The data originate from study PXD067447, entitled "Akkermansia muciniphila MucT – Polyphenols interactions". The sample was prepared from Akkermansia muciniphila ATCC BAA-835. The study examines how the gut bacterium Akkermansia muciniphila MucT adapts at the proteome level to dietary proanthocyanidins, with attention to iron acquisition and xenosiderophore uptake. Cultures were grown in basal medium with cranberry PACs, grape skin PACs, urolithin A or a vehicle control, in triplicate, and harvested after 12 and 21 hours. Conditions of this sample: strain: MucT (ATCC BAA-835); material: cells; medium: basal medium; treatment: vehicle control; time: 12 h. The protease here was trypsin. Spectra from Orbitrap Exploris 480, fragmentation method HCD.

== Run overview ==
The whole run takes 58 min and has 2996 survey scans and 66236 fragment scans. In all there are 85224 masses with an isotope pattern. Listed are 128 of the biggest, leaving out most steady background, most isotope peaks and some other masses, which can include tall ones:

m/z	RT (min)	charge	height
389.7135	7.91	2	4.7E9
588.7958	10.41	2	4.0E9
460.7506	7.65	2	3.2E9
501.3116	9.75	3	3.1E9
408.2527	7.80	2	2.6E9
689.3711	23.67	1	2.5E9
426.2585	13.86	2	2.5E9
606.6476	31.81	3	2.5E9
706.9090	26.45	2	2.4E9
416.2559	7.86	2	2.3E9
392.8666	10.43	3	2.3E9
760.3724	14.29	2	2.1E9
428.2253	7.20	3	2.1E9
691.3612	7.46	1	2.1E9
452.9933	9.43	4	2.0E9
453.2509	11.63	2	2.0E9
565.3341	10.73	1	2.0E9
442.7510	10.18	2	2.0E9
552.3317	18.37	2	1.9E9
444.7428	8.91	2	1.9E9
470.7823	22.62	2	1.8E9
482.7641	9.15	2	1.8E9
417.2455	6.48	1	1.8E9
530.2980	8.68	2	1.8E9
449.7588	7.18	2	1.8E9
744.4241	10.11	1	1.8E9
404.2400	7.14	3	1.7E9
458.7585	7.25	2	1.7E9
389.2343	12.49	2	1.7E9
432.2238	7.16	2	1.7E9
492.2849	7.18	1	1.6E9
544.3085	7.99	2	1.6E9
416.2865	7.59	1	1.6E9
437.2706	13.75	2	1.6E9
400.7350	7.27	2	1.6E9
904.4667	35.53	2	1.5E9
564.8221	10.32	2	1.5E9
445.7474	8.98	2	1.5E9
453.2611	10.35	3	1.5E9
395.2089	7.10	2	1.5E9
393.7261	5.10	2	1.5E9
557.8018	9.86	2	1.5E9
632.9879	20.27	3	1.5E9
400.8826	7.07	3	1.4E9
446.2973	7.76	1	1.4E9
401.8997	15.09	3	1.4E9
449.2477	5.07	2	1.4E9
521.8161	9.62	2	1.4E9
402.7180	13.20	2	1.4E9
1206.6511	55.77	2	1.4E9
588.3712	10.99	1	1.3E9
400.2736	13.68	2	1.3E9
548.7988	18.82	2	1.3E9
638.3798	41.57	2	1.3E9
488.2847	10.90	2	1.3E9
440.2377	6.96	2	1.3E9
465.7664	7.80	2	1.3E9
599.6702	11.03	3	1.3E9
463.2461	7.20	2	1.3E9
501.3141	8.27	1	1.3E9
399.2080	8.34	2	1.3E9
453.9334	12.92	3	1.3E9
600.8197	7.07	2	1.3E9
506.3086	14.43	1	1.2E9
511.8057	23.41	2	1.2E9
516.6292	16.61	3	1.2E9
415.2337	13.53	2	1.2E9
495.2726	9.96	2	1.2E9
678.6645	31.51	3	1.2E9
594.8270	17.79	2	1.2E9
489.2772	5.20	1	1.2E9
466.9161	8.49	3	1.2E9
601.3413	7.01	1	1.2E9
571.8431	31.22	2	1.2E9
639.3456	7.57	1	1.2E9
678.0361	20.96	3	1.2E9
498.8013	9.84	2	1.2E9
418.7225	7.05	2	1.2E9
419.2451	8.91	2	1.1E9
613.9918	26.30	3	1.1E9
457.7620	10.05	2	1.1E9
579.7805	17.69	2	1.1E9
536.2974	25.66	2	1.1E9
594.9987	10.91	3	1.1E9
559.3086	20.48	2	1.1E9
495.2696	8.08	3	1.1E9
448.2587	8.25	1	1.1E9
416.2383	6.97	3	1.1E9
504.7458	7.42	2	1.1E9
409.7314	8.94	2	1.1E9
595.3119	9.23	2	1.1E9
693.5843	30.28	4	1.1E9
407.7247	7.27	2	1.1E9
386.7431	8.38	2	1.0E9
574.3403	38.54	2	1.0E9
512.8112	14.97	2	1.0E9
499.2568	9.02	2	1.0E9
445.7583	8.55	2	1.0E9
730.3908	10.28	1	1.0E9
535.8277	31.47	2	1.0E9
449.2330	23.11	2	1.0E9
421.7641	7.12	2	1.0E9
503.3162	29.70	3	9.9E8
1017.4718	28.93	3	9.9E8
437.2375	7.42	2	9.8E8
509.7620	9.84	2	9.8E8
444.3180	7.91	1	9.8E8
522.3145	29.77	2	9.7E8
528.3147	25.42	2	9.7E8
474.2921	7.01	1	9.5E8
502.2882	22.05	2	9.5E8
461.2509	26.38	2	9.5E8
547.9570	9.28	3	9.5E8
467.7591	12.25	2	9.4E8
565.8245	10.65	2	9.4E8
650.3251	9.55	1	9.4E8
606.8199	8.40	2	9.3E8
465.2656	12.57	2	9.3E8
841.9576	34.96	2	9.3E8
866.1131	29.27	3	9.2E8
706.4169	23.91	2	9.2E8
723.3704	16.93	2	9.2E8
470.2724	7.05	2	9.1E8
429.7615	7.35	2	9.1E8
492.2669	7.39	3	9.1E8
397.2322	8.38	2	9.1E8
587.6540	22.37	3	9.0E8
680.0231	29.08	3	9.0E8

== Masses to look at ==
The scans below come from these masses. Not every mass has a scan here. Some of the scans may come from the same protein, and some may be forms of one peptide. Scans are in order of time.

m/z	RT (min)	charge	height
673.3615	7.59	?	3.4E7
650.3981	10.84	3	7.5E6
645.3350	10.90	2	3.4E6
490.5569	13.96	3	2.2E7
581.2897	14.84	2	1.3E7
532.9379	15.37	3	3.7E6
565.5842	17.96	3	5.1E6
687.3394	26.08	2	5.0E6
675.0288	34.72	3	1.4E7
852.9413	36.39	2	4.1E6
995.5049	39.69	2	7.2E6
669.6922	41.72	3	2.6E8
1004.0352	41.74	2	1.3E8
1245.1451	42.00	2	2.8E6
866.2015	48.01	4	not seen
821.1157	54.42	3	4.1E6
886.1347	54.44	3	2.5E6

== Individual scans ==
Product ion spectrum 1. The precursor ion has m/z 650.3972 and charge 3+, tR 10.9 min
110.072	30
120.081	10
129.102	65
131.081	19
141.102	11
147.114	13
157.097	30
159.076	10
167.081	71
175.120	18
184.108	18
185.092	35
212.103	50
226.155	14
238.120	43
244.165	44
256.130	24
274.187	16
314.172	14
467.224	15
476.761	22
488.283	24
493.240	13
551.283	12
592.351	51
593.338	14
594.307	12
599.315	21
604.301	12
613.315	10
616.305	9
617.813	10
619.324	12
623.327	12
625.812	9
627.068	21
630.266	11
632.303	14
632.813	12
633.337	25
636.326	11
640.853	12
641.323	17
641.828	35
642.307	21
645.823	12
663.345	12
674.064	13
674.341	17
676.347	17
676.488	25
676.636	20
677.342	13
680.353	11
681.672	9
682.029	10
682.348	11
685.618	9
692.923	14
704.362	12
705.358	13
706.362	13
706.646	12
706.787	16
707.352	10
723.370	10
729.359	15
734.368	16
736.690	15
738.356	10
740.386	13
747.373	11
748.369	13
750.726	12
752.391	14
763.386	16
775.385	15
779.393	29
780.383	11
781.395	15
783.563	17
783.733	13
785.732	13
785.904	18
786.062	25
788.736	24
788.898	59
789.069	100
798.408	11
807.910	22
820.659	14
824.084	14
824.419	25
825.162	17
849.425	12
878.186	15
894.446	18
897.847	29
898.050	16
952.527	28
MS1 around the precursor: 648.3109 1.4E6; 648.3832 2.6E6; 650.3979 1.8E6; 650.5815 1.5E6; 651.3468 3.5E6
Fragment matches: -
Hits: not identified

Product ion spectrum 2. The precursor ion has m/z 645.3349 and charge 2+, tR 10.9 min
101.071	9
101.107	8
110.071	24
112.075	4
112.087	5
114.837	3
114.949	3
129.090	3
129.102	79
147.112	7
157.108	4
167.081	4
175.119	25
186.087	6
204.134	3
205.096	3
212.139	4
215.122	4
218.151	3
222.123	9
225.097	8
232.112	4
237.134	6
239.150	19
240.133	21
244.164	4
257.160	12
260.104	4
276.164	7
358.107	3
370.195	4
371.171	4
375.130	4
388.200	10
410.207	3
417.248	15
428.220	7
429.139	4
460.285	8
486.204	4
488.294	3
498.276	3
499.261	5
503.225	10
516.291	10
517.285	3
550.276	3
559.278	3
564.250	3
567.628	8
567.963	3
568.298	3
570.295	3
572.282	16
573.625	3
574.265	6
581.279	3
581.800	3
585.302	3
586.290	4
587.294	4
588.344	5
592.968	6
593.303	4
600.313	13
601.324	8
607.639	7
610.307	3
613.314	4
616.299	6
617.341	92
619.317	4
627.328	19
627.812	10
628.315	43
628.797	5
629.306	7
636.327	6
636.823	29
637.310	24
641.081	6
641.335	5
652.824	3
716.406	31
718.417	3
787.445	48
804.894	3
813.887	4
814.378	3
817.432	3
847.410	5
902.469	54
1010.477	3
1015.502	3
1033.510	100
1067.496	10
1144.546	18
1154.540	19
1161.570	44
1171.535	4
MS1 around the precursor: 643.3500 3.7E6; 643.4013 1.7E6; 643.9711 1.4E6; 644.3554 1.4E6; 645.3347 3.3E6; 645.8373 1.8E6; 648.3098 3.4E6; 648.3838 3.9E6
Fragment matches: {"101.071": "Imm-Q", "101.107": "a1", "112.087": "Imm-R-NH3", "157.108": "y1-H2O", "175.119": "y1", "186.087": "internal-GQ", "232.112": "internal-QM-CO", "239.150": "b2-H2O", "240.133": "b2-NH3", "257.160": "b2", "260.104": "internal-QM", "276.164": "y2", "370.195": "b3-H2O", "371.171": "b3-NH3", "375.130": "internal-QMD", "388.200": "b3", "460.285": "y4", "486.204": "b4-NH3", "503.225": "b4", "572.282": "y11-H2O++", "574.265": "b5", "581.279": "y11++", "588.344": "y5", "636.327": "precursor-H2O++", "636.823": "precursor-NH3++", "716.406": "y7", "787.445": "y8", "902.469": "y9", "1015.502": "y10-H2O", "1033.510": "y10", "1144.546": "y11-NH3", "1161.570": "y11"}
Hits: {"KQMDAAGQALTR": "confident"}

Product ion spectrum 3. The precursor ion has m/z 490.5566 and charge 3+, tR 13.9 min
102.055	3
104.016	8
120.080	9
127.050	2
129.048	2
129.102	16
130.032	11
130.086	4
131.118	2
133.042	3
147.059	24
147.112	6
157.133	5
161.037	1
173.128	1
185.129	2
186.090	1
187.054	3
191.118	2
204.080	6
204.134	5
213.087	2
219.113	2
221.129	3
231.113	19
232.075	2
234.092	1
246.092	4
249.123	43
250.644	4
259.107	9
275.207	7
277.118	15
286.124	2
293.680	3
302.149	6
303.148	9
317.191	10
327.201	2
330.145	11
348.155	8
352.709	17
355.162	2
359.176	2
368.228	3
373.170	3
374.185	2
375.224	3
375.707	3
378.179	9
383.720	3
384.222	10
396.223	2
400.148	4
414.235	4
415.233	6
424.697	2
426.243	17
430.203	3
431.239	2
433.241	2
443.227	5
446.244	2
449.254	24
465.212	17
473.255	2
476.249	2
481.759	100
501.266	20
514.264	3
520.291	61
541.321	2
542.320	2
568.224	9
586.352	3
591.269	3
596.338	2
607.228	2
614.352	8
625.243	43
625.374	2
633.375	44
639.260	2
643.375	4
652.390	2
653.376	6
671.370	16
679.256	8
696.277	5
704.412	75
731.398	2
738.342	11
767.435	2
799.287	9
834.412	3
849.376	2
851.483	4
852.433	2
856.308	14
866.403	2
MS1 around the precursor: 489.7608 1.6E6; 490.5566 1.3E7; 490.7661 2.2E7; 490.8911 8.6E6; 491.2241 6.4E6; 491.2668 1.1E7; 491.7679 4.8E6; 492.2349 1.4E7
Fragment matches: -
Hits: none found

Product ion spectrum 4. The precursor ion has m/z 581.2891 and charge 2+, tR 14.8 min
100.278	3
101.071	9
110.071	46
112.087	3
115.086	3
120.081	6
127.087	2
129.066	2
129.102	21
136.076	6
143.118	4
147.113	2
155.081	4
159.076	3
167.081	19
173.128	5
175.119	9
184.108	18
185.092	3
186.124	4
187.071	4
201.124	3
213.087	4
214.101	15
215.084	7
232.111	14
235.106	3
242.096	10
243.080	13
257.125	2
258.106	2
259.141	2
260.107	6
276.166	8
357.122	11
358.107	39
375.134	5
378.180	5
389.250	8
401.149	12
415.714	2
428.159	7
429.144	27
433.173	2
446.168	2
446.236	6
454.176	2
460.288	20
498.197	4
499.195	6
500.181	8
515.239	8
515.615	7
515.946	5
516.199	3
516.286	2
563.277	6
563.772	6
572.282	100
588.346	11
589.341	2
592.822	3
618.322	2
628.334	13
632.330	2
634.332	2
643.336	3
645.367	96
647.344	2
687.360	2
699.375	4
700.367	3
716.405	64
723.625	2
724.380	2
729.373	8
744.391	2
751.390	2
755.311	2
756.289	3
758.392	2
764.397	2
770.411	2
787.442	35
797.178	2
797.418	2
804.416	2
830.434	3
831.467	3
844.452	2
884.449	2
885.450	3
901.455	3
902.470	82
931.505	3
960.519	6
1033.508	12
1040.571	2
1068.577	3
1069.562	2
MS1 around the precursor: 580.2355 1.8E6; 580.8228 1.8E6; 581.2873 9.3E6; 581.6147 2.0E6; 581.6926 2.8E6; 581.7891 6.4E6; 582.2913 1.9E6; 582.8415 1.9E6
Relative to scan 2, this peptide measures about 128.09 Da lighter. The peaks in common include that scan's y1, y2, y4, y5, y7, y8, y9 and y10. Moved by the same mass: that scan's b3 to 260.107 (b2 here), b4 to 375.134 (b3 here), b5 to 446.168 (b4 here).
Fragment matches: {"101.071": "a1", "112.087": "Imm-R-NH3", "129.066": "internal-AG", "159.076": "internal-DA-CO", "175.119": "y1", "187.071": "internal-DA", "232.111": "a2", "242.096": "b2-H2O", "243.080": "b2-NH3", "257.125": "internal-AGQ", "258.106": "internal-DAA", "259.141": "y2-NH3", "260.107": "b2", "276.166": "y2", "357.122": "b3-H2O", "358.107": "b3-NH3", "375.134": "b3", "389.250": "y3", "428.159": "b4-H2O", "429.144": "b4-NH3", "446.168": "b4", "460.288": "y4", "499.195": "b5-H2O", "500.181": "b5-NH3", "572.282": "precursor-H2O++", "588.346": "y5", "645.367": "y6", "699.375": "y7-NH3", "716.405": "y7", "755.311": "b8-H2O", "770.411": "y8-NH3", "787.442": "y8", "885.450": "y9-NH3", "902.470": "y9", "1033.508": "y10"}
Hits: {"QMDAAGQALTR": "confident"}

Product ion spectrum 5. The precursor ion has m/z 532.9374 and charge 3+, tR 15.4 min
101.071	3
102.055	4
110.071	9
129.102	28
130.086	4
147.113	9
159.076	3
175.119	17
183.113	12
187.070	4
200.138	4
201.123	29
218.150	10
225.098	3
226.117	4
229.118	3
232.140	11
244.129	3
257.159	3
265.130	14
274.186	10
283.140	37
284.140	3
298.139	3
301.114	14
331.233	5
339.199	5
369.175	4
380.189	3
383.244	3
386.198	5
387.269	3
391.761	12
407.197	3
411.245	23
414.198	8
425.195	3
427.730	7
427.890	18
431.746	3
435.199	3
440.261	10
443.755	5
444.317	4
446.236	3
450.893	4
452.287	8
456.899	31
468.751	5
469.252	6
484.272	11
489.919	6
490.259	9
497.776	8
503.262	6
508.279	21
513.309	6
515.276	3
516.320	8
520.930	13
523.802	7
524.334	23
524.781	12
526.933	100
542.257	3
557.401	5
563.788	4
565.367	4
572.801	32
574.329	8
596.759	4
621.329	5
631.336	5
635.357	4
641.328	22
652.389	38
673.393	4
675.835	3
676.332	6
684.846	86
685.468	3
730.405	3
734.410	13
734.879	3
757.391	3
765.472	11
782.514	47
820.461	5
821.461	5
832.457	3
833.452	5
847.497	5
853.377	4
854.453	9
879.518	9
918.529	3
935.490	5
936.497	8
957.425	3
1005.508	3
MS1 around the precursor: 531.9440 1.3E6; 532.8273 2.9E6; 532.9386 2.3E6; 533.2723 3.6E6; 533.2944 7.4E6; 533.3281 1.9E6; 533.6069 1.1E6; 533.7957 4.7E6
Fragment matches: {"102.055": "a1", "110.071": "Imm-H", "175.119": "y1", "201.123": "a2", "229.118": "b2", "257.159": "y2-NH3", "274.186": "y2", "298.139": "b3-H2O", "387.269": "y3", "425.195": "b7-H2O++", "427.890": "y10+++", "435.199": "b4-H2O", "443.755": "y7++", "456.899": "y11+++", "489.919": "y12+++", "508.279": "y8++", "516.320": "y4", "526.933": "precursor-H2O+++", "563.788": "y9-H2O++", "572.801": "y9++", "596.759": "b10-H2O++", "631.336": "y5", "641.328": "y10++", "675.835": "y11-H2O++", "676.332": "y11-NH3++", "684.846": "y11++", "730.405": "y6"}
Hits: {"EVSHEERVDELVR": "confident"}
Likely co-fragmented peptide: ADNLQIHVR (2+), giving b2 187.070, b3 301.114, y3 411.245, b4 414.198, b5 542.257, y5 652.389, y6 765.472, y7 879.518

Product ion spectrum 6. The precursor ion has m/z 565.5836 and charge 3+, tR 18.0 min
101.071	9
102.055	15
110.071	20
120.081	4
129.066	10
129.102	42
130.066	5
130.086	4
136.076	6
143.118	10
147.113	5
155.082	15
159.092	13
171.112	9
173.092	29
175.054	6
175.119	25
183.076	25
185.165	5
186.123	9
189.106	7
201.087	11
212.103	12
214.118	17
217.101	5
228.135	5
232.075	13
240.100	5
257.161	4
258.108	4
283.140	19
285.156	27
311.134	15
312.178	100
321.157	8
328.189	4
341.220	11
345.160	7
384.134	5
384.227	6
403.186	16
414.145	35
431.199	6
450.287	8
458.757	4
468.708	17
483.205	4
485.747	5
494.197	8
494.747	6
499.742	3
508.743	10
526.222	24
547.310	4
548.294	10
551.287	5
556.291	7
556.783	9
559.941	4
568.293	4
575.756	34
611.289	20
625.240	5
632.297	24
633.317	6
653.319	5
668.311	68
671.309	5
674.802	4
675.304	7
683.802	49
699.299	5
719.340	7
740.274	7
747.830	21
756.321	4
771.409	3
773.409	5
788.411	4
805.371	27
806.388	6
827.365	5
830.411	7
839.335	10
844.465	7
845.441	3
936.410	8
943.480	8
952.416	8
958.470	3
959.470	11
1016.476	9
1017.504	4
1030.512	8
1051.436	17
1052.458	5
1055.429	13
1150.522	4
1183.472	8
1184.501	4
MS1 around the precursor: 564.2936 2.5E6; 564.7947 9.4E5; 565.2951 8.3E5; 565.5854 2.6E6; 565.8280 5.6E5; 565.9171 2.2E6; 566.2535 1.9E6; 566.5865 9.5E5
Fragment matches: {"101.071": "internal-AG-CO", "102.055": "a1", "110.071": "Imm-H", "129.066": "internal-AG", "155.082": "internal-GP", "173.092": "a2", "175.054": "internal-AC", "175.119": "y1", "183.076": "b2-H2O", "189.106": "internal-CL-CO", "201.087": "b2", "217.101": "internal-CL", "232.075": "internal-GAC", "240.100": "b3-H2O", "258.108": "b3", "311.134": "b4-H2O", "312.178": "y2", "328.189": "internal-LVD", "345.160": "internal-GACL", "384.134": "internal-DMH", "403.186": "y7++", "414.145": "b5-H2O", "431.199": "internal-CLVD", "468.708": "y8++", "483.205": "internal-VDMH", "526.222": "y9++", "575.756": "y10++", "611.289": "y5", "632.297": "y11++", "668.311": "y6", "674.802": "y12-H2O++", "675.304": "y12-H2O++ isotope", "683.802": "y12++", "747.830": "y14++", "805.371": "y7", "936.410": "y8", "1051.436": "y9"}
Hits: {"EAGACLVDMHGPSDHR": "confident"}

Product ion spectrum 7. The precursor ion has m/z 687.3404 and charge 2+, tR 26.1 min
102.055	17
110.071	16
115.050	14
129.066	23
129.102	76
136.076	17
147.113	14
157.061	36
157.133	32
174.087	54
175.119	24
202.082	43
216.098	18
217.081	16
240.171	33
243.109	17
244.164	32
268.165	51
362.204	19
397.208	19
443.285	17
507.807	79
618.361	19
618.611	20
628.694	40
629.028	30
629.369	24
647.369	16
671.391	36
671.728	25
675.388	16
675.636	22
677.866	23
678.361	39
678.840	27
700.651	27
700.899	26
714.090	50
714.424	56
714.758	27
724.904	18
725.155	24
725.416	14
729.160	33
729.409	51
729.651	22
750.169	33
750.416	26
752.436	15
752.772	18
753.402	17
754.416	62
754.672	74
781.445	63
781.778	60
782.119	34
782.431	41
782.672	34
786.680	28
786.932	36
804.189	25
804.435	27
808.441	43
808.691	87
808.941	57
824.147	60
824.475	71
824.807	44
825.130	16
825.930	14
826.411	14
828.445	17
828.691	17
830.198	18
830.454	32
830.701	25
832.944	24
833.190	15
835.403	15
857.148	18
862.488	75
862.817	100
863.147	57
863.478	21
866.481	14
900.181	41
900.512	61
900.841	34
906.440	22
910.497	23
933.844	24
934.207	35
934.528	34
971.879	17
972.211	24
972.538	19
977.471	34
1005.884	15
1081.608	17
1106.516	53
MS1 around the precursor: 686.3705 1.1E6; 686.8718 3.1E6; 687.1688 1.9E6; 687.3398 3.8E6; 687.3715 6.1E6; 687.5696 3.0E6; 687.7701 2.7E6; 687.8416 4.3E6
Fragment matches: {"102.055": "Imm-E", "129.102": "y1-H2O", "147.113": "y1", "240.171": "a2", "268.165": "b2", "362.204": "y4", "397.208": "b3", "835.403": "y8", "906.440": "y9", "977.471": "y10", "1106.516": "y11"}
Hits: {"[+26.0157]-LQEAADNLMSAGK": "possible"}

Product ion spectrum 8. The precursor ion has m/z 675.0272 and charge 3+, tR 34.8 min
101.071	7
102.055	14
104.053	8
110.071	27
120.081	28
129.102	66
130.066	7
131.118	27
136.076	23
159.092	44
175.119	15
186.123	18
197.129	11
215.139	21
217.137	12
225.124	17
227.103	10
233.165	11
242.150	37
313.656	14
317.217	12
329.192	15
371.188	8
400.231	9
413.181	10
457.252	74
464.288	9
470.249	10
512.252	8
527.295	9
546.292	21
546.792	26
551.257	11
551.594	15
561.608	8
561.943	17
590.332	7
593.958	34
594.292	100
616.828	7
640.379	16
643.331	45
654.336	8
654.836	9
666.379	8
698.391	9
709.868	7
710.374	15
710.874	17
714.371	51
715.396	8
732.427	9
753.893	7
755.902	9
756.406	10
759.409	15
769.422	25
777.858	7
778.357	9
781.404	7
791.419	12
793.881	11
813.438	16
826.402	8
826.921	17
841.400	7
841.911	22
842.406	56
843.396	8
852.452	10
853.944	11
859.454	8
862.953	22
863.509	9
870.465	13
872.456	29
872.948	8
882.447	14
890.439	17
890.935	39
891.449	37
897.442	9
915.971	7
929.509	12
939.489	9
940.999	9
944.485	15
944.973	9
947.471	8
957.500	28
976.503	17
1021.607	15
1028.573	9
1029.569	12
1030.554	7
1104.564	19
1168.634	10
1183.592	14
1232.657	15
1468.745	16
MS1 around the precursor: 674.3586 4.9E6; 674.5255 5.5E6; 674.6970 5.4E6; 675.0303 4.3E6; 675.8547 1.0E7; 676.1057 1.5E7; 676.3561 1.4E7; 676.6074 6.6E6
Fragment matches: {"101.071": "Imm-Q", "102.055": "Imm-E", "104.053": "Imm-M", "120.081": "Imm-F", "225.124": "b2-NH3", "242.150": "b2", "317.217": "y3", "371.188": "b3", "464.288": "y4", "698.391": "y13++", "755.902": "y14++", "756.406": "y14++ isotope", "791.419": "y15++", "882.447": "b17++", "891.449": "y17++", "1021.607": "y10", "1168.634": "y11"}
Hits: {"LQEAADNLM[+15.9949]SAGKTLFGKI": "probable"}
Likely co-fragmented peptide: ATRPTLETSPEWVKQYVAWGAGPR (4+), giving y1 175.119, b3 329.192, y4 400.231, y5 457.252, b5 527.295, b6 640.379, y6 643.331, y7 714.371, b7 769.422, y8 813.438, b8 870.465, b9 957.500, y9 976.503, y10 1104.564, b11 1183.592, y11 1232.657, b13 1468.745

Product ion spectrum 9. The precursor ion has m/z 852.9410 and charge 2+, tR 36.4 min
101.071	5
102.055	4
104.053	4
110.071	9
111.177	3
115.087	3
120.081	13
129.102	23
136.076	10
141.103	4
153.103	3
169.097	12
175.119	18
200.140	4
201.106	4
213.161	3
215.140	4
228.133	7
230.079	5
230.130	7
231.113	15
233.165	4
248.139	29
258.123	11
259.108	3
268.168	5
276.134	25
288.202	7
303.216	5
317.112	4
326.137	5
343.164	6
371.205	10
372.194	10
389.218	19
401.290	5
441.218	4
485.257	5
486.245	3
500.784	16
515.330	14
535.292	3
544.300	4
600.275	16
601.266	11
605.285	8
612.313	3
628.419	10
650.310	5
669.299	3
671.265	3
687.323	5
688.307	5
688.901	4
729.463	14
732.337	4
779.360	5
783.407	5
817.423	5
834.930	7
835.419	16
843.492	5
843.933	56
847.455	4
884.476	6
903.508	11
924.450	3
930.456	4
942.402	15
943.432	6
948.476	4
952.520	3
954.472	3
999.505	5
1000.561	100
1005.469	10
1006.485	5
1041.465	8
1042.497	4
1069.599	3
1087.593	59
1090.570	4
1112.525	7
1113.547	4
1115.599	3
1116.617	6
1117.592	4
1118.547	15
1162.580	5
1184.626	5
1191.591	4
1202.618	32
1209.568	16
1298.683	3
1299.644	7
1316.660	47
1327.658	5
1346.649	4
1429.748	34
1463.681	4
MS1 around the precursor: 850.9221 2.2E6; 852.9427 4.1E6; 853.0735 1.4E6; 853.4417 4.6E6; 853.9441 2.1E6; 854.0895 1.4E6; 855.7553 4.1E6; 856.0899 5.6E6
Fragment matches: {"101.071": "a1", "120.081": "Imm-F", "175.119": "y1", "200.140": "internal-LN-CO", "215.140": "internal-TL", "228.133": "internal-LN", "230.079": "internal-ND", "248.139": "a2", "258.123": "b2-H2O", "259.108": "b2-NH3", "276.134": "b2", "288.202": "y2", "317.112": "internal-NDS", "371.205": "b3-H2O", "372.194": "b3-NH3", "389.218": "b3", "401.290": "y3", "500.784": "y8++", "515.330": "y4", "535.292": "y9-H2O++", "544.300": "y9++", "600.275": "b5-H2O", "601.266": "b5-NH3", "628.419": "y5", "729.463": "y6", "843.933": "precursor-H2O++", "903.508": "y7", "1000.561": "y8", "1087.593": "y9", "1202.618": "y10", "1299.644": "y11-NH3", "1316.660": "y11", "1429.748": "y12"}
Hits: {"QFLNDSPC[+71.0371]TLNLLR": "probable"}

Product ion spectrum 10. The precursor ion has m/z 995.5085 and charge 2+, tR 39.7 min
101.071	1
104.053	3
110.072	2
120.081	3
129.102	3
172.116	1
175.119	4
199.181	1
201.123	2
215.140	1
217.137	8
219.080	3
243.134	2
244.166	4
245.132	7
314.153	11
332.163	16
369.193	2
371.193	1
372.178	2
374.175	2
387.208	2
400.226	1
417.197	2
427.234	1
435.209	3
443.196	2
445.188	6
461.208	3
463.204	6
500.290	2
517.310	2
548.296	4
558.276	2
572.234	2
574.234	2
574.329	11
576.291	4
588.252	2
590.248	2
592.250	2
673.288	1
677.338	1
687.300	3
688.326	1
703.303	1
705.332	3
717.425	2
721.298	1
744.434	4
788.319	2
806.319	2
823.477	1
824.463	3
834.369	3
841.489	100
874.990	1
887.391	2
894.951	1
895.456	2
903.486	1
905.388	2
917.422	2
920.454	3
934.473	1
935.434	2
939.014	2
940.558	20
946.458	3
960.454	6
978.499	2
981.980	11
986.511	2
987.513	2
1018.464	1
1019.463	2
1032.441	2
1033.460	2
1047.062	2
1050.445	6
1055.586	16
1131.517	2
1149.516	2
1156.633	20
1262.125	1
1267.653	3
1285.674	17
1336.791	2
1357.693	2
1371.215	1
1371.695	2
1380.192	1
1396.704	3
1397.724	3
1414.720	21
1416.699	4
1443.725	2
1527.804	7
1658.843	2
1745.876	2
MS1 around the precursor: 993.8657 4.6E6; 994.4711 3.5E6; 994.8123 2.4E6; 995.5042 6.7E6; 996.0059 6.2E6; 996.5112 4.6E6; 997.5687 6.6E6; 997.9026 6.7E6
Fragment matches: {"101.071": "Imm-Q", "104.053": "Imm-M", "175.119": "y1", "201.123": "internal-LS", "215.140": "internal-LE-CO", "217.137": "a2", "219.080": "internal-SM", "243.134": "internal-LE", "245.132": "b2", "314.153": "b3-H2O", "332.163": "b3", "372.178": "internal-LEE", "374.175": "internal-MLE", "435.209": "a4", "461.208": "internal-SMLE", "463.204": "b4", "517.310": "y4", "548.296": "a5", "558.276": "b5-H2O", "574.329": "y5", "576.291": "b5", "677.338": "a6", "705.332": "b6", "744.434": "y7", "823.477": "y8-H2O", "824.463": "y8-NH3", "834.369": "b7", "841.489": "y8", "940.558": "y9", "1032.441": "b9-H2O", "1050.445": "b9", "1055.586": "y10", "1131.517": "b10-H2O", "1149.516": "b10", "1156.633": "y11", "1267.653": "y12-H2O", "1285.674": "y12", "1396.704": "y13-H2O", "1414.720": "y13", "1527.804": "y14", "1658.843": "y15", "1745.876": "y16"}
Hits: {"MLSMLEETDVPGLGTQLR": "confident"}

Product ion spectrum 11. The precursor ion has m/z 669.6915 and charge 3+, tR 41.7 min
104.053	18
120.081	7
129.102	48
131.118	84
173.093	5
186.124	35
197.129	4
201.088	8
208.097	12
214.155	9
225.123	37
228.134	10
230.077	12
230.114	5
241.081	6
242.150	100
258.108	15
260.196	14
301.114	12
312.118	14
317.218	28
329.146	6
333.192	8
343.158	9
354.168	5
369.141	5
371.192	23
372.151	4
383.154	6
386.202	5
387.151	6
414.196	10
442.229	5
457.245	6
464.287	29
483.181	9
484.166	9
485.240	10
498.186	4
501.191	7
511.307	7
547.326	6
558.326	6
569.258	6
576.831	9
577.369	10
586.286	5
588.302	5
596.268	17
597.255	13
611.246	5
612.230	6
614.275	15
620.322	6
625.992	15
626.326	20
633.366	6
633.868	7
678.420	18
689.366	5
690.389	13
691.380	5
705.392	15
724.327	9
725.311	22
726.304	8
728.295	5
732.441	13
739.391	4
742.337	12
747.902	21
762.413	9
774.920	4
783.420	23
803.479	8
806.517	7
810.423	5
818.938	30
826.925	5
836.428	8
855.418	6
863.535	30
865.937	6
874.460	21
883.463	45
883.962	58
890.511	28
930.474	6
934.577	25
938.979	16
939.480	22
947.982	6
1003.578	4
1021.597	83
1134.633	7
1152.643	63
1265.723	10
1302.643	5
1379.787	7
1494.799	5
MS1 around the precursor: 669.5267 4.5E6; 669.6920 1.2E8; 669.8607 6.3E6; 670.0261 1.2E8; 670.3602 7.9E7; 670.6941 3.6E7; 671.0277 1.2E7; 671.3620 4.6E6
Compared with scan 8, this peptide measures about 16.01 Da lighter. Recurring here: that scan's b2, b3, y3, y4 and y10. Moved by the same mass, divided by the ion's charge: scan 8's y11 to 1152.643, y13++ to 690.389, y14++ to 747.902, y15++ to 783.420, y17++ to 883.463.
Fragment matches: {"104.053": "Imm-M", "120.081": "Imm-F", "173.093": "internal-EA-CO", "186.124": "internal-GK", "201.088": "internal-EA", "214.155": "a2", "225.123": "b2-NH3", "228.134": "internal-NL", "230.077": "internal-DN", "230.114": "internal-QE-CO", "242.150": "b2", "258.108": "internal-QE", "260.196": "y2", "301.114": "internal-ADN", "317.218": "y3", "329.146": "internal-QEA", "333.192": "internal-FGK", "343.158": "internal-DNL", "354.168": "b3-NH3", "371.192": "b3", "372.151": "internal-AADN", "387.151": "internal-EAAD", "414.196": "internal-ADNL", "442.229": "b4", "464.287": "y4", "511.307": "y10++", "576.831": "y11++", "577.369": "y5", "633.366": "y12++", "633.868": "y12++ isotope", "678.420": "y6", "690.389": "y13++", "724.327": "b7-H2O", "725.311": "b7-NH3", "739.391": "y14-NH3++", "742.337": "b7", "747.902": "y14++", "783.420": "y15++", "806.517": "y7", "810.423": "y16-NH3++", "818.938": "y16++", "855.418": "b8", "863.535": "y8", "874.460": "y17-H2O++", "883.463": "y17++", "883.962": "y17++ isotope", "934.577": "y9", "938.979": "y18-NH3++", "939.480": "y18-NH3++ isotope", "1021.597": "y10", "1134.633": "y11-H2O", "1152.643": "y11", "1265.723": "y12", "1379.787": "y13", "1494.799": "y14"}
Hits: {"LQEAADNLMSAGKTLFGKI": "confident"}

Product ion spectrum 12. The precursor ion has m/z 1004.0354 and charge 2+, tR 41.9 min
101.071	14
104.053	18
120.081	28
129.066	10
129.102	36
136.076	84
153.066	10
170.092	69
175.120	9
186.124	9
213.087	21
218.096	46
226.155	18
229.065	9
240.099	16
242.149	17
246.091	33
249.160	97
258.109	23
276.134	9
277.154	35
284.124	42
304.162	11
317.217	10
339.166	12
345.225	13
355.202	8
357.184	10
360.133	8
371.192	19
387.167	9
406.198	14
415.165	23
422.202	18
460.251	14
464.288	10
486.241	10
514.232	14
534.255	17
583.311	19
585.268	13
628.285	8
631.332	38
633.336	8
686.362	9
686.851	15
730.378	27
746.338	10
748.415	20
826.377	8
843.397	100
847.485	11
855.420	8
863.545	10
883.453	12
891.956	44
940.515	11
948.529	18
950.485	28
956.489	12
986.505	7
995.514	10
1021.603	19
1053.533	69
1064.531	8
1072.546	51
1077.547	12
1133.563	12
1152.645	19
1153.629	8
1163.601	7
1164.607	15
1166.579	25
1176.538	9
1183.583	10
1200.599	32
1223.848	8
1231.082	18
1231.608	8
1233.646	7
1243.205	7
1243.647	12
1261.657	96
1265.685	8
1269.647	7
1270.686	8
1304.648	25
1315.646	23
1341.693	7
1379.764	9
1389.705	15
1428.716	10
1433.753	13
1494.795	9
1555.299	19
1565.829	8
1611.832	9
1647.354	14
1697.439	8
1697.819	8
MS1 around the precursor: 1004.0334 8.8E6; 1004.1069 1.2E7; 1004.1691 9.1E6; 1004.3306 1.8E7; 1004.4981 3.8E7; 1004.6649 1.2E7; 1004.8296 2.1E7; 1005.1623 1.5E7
The same neutral mass as scan 11, in a different charge state and at about the same time. Shared peaks include scan 11's b8, y3, y4, y10, y11, y13, y14 and y17++.
Fragment matches: {"101.071": "Imm-Q", "104.053": "Imm-M", "120.081": "Imm-F", "242.149": "b2", "317.217": "y3", "371.192": "b3", "464.288": "y4", "628.285": "b6", "855.420": "b8", "883.453": "y17++", "995.514": "precursor-NH3++", "1021.603": "y10", "1152.645": "y11", "1379.764": "y13", "1494.795": "y14", "1565.829": "y15"}
Hits: {"LQEAADNLMSAGKTLFGKI": "probable"}

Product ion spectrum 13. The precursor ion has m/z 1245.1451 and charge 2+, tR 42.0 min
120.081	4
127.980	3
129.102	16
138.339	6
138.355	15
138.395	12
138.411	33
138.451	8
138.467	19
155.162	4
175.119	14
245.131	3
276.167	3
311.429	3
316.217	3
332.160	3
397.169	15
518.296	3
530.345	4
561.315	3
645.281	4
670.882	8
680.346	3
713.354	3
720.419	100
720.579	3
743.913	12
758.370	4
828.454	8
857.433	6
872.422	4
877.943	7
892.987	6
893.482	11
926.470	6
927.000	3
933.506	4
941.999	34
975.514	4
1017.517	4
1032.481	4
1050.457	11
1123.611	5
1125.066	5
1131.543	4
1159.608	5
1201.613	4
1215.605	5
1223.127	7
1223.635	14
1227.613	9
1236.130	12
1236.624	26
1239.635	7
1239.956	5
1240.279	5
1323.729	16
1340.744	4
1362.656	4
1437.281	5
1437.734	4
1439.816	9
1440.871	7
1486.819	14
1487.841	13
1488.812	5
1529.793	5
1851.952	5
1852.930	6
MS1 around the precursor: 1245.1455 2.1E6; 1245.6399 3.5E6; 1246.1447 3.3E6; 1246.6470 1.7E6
Against scan 10, this peptide measures about 499.27 Da heavier. Shared peaks include scan 10's b2, b3, b9 and y1. Shifted by that mass: that scan's y8 to 1340.744 (y12 here), y9 to 1439.816 (y13 here).
Fragment matches: {"175.119": "y1", "245.131": "b2", "276.167": "y2", "332.160": "b3", "518.296": "y4", "670.882": "y12++", "720.419": "y13++", "828.454": "y15++", "892.987": "y16++", "893.482": "y16++ isotope", "1050.457": "b9", "1236.130": "precursor-H2O++", "1236.624": "precursor-NH3++", "1323.729": "y12-NH3", "1340.744": "y12", "1439.816": "y13"}
Hits: {"MLSMLEETDVPGLGTQLRELTR": "probable"}

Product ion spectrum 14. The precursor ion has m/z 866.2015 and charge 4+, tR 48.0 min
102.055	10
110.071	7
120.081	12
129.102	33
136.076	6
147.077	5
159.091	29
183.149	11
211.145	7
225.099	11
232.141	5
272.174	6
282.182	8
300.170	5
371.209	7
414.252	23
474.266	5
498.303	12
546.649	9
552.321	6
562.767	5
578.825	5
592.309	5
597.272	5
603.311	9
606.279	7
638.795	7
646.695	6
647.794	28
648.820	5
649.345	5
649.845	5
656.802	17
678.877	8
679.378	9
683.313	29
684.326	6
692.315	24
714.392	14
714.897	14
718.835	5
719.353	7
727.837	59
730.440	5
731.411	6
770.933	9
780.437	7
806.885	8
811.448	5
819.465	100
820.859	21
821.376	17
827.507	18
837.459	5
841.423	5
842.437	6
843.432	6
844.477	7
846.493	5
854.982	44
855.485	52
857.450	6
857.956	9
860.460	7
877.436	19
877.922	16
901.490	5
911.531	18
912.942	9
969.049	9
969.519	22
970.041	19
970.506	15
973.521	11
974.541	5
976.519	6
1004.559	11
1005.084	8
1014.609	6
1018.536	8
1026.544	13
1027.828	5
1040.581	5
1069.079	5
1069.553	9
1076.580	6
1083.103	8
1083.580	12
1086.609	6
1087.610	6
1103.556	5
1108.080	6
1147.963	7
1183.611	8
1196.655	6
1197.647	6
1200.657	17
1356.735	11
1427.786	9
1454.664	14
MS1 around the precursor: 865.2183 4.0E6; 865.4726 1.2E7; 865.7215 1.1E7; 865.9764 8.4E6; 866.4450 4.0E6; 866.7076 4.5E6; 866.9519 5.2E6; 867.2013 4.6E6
Fragment matches: {"102.055": "Imm-E", "110.071": "Imm-H", "159.091": "Imm-W", "183.149": "internal-PL-CO", "211.145": "internal-PL", "232.141": "y2", "272.174": "internal-WL-CO", "282.182": "internal-LAP", "300.170": "internal-WL", "371.209": "internal-AWL", "474.266": "y4", "546.649": "y15+++", "562.767": "b10++", "592.309": "y10-NH3++", "597.272": "b11-H2O++", "603.311": "y5", "606.279": "b11++", "647.794": "b12-H2O++", "656.802": "b12++", "678.877": "y12++", "679.378": "y12++ isotope", "683.313": "b13-H2O++", "692.315": "b13++", "714.392": "y13++", "714.897": "y13++ isotope", "718.835": "b14-H2O++", "727.837": "b14++", "731.411": "y6", "770.933": "y14++", "819.465": "y15++", "844.477": "y7", "854.982": "y16++", "855.485": "y16++ isotope", "877.436": "b16++", "911.531": "y17++", "912.942": "b17++", "973.521": "y8", "1004.559": "y18++", "1018.536": "y28+++", "1086.609": "y9", "1087.610": "y9 isotope", "1183.611": "y10-NH3", "1196.655": "y23-NH3++", "1200.657": "y10", "1356.735": "y12", "1427.786": "y13", "1454.664": "b14"}
Hits: {"AAHELERMDASTAAWLAPLAGVNLELKEIEGR": "confident"}

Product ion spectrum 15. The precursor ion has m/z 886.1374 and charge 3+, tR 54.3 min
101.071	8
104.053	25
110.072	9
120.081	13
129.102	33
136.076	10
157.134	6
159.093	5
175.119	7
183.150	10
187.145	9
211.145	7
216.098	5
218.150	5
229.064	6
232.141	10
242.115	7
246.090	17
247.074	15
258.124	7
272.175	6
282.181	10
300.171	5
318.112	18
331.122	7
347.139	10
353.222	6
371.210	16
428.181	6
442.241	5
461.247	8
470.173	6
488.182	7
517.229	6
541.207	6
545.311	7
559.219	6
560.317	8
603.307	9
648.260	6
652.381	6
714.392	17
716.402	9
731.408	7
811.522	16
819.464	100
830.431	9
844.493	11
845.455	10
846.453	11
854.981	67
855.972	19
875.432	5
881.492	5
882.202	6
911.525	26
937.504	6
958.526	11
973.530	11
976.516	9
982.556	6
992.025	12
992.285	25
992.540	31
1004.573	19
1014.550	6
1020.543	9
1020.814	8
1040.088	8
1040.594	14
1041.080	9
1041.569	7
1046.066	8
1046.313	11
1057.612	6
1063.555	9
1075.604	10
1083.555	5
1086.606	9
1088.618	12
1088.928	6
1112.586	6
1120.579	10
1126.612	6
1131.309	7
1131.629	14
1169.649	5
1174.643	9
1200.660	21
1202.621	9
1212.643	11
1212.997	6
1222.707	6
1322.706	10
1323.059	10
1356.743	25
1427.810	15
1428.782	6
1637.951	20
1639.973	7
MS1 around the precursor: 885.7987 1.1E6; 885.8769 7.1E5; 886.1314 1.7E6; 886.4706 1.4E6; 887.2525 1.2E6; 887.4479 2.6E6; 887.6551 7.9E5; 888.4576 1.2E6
Fragment matches: {"104.053": "Imm-M", "159.093": "Imm-W", "175.119": "y1", "183.150": "internal-PL-CO", "211.145": "internal-PL", "229.064": "b2-H2O", "232.141": "y2", "247.074": "b2", "258.124": "internal-AW", "272.175": "internal-WL-CO", "282.181": "internal-LAP", "300.171": "internal-WL", "318.112": "b3", "371.210": "internal-AWL", "442.241": "internal-AAWL", "488.182": "b5-H2O", "559.219": "b6-H2O", "603.307": "y5", "648.260": "b7", "714.392": "y13++", "731.408": "y6", "819.464": "y15++", "844.493": "y7", "846.453": "y16-NH3++", "854.981": "y16++", "911.525": "y17++", "973.530": "y8", "1004.573": "y18++", "1040.088": "y19++", "1040.594": "y19++ isotope", "1075.604": "y20++", "1086.606": "y9", "1169.649": "y22++", "1200.660": "y10", "1212.643": "b23++", "1356.743": "y12", "1427.810": "y13", "1637.951": "y15"}
Hits: {"MDASTAAWLAPLAGVNLELKEIEGR as its M+1 isotope": "confident"}

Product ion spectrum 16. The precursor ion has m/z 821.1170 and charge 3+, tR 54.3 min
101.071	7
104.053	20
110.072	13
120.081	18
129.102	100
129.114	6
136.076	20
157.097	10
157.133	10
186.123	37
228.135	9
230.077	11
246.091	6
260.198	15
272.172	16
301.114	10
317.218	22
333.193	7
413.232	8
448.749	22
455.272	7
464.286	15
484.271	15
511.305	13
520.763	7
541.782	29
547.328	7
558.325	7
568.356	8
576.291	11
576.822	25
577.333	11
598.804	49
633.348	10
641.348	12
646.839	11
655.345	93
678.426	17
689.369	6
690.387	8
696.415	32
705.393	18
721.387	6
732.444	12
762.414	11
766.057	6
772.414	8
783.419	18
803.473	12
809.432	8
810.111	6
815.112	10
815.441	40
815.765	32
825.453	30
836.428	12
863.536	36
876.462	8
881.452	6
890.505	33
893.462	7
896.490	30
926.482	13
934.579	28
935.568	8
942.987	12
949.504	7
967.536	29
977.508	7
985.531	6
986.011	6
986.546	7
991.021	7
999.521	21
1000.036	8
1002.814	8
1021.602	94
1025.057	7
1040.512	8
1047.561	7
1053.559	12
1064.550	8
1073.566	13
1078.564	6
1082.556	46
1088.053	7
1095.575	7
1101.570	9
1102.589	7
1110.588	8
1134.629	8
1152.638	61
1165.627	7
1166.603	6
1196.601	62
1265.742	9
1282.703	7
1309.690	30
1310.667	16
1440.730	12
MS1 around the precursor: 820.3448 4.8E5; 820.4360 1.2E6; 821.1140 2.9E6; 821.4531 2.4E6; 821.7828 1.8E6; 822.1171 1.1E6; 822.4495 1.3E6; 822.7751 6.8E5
Against scan 12, the neutral mass is about 454.27 Da heavier. Shared peaks include that scan's y3, y4, y10 and y11. Shifted by that mass: scan 12's b2 to 696.415 (b7 here), b3 to 825.453 (b8 here), b6 to 1082.556 (b11 here), b8 to 1309.690 (b13 here).
Fragment matches: {"101.071": "Imm-Q", "104.053": "Imm-M", "120.081": "Imm-F", "129.102": "a2", "129.114": "Imm-R", "157.097": "b2", "186.123": "internal-GK", "228.135": "b3", "230.077": "internal-DN", "260.198": "y2", "301.114": "internal-ADN", "317.218": "y3", "333.193": "internal-FGK", "413.232": "b8++", "448.749": "b9++", "455.272": "b5", "464.286": "y4", "484.271": "b10++", "511.305": "y10++", "541.782": "b11++", "568.356": "b6", "576.822": "y11++", "598.804": "b12++", "646.839": "b13-NH3++", "655.345": "b13++", "678.426": "y6", "690.387": "y13++", "696.415": "b7", "783.419": "y15++", "815.112": "precursor-H2O+++", "815.441": "precursor-NH3+++", "825.453": "b8", "863.536": "y8", "896.490": "b9", "934.579": "y9", "942.987": "b19++", "949.504": "b10-H2O", "967.536": "b10", "991.021": "b20-NH3++", "999.521": "b20++", "1021.602": "y10", "1064.550": "b11-H2O", "1073.566": "y20-NH3++", "1082.556": "b11", "1101.570": "b22++", "1134.629": "y11-H2O", "1152.638": "y11", "1165.627": "b23++", "1196.601": "b12", "1265.742": "y12", "1309.690": "b13", "1440.730": "b14"}
Hits: {"GVAARLQEAADNLMSAGKTLFGKI": "confident"}

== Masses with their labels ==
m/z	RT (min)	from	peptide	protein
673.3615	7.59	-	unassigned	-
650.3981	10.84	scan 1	unassigned	-
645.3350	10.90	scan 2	KQMDAAGQALTR	DNA repair protein RecN (B2UQH5)
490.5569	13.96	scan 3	unassigned	-
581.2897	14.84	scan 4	QMDAAGQALTR	DNA repair protein RecN (B2UQH5)
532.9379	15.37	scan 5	EVSHEERVDELVR	DNA repair protein RecN (B2UQH5)
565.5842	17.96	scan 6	EAGACLVDMHGPSDHR	DNA repair protein RecN (B2UQH5)
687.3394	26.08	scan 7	[+26.0157]-LQEAADNLMSAGK (only a guess)	Fructose-bisphosphate aldolase (B2UQ23), if the peptide is right
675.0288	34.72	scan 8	LQEAADNLM[+15.9949]SAGKTLFGKI	Fructose-bisphosphate aldolase (B2UQ23)
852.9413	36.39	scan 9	QFLNDSPC[+71.0371]TLNLLR	DNA repair protein RecN (B2UQH5)
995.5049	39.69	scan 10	MLSMLEETDVPGLGTQLR	DNA repair protein RecN (B2UQH5)
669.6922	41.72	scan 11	LQEAADNLMSAGKTLFGKI	Fructose-bisphosphate aldolase (B2UQ23)
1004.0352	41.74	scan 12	LQEAADNLMSAGKTLFGKI	Fructose-bisphosphate aldolase (B2UQ23)
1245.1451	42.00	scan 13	MLSMLEETDVPGLGTQLRELTR	DNA repair protein RecN (B2UQH5)
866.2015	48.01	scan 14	AAHELERMDASTAAWLAPLAGVNLELKEIEGR	DNA repair protein RecN (B2UQH5)
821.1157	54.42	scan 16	GVAARLQEAADNLMSAGKTLFGKI	Fructose-bisphosphate aldolase (B2UQ23)
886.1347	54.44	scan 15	MDASTAAWLAPLAGVNLELKEIEGR as its M+1 isotope	DNA repair protein RecN (B2UQH5)

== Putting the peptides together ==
- Scans 2, 4, 5, 6, 9, 10, 13, 14 and 15: 9 peptides of DNA repair protein RecN (Amuc_0877, B2UQH5). These scans cover residues 106-135, 231-284, 356-367 and 520-532 of its 552 residues.
- Scans 8, 11, 12 and 16: 2 peptides of Fructose-bisphosphate aldolase (Amuc_0721, B2UQ23). These scans cover residues 320-343 of its 343 residues. Scan 7 may belong here too.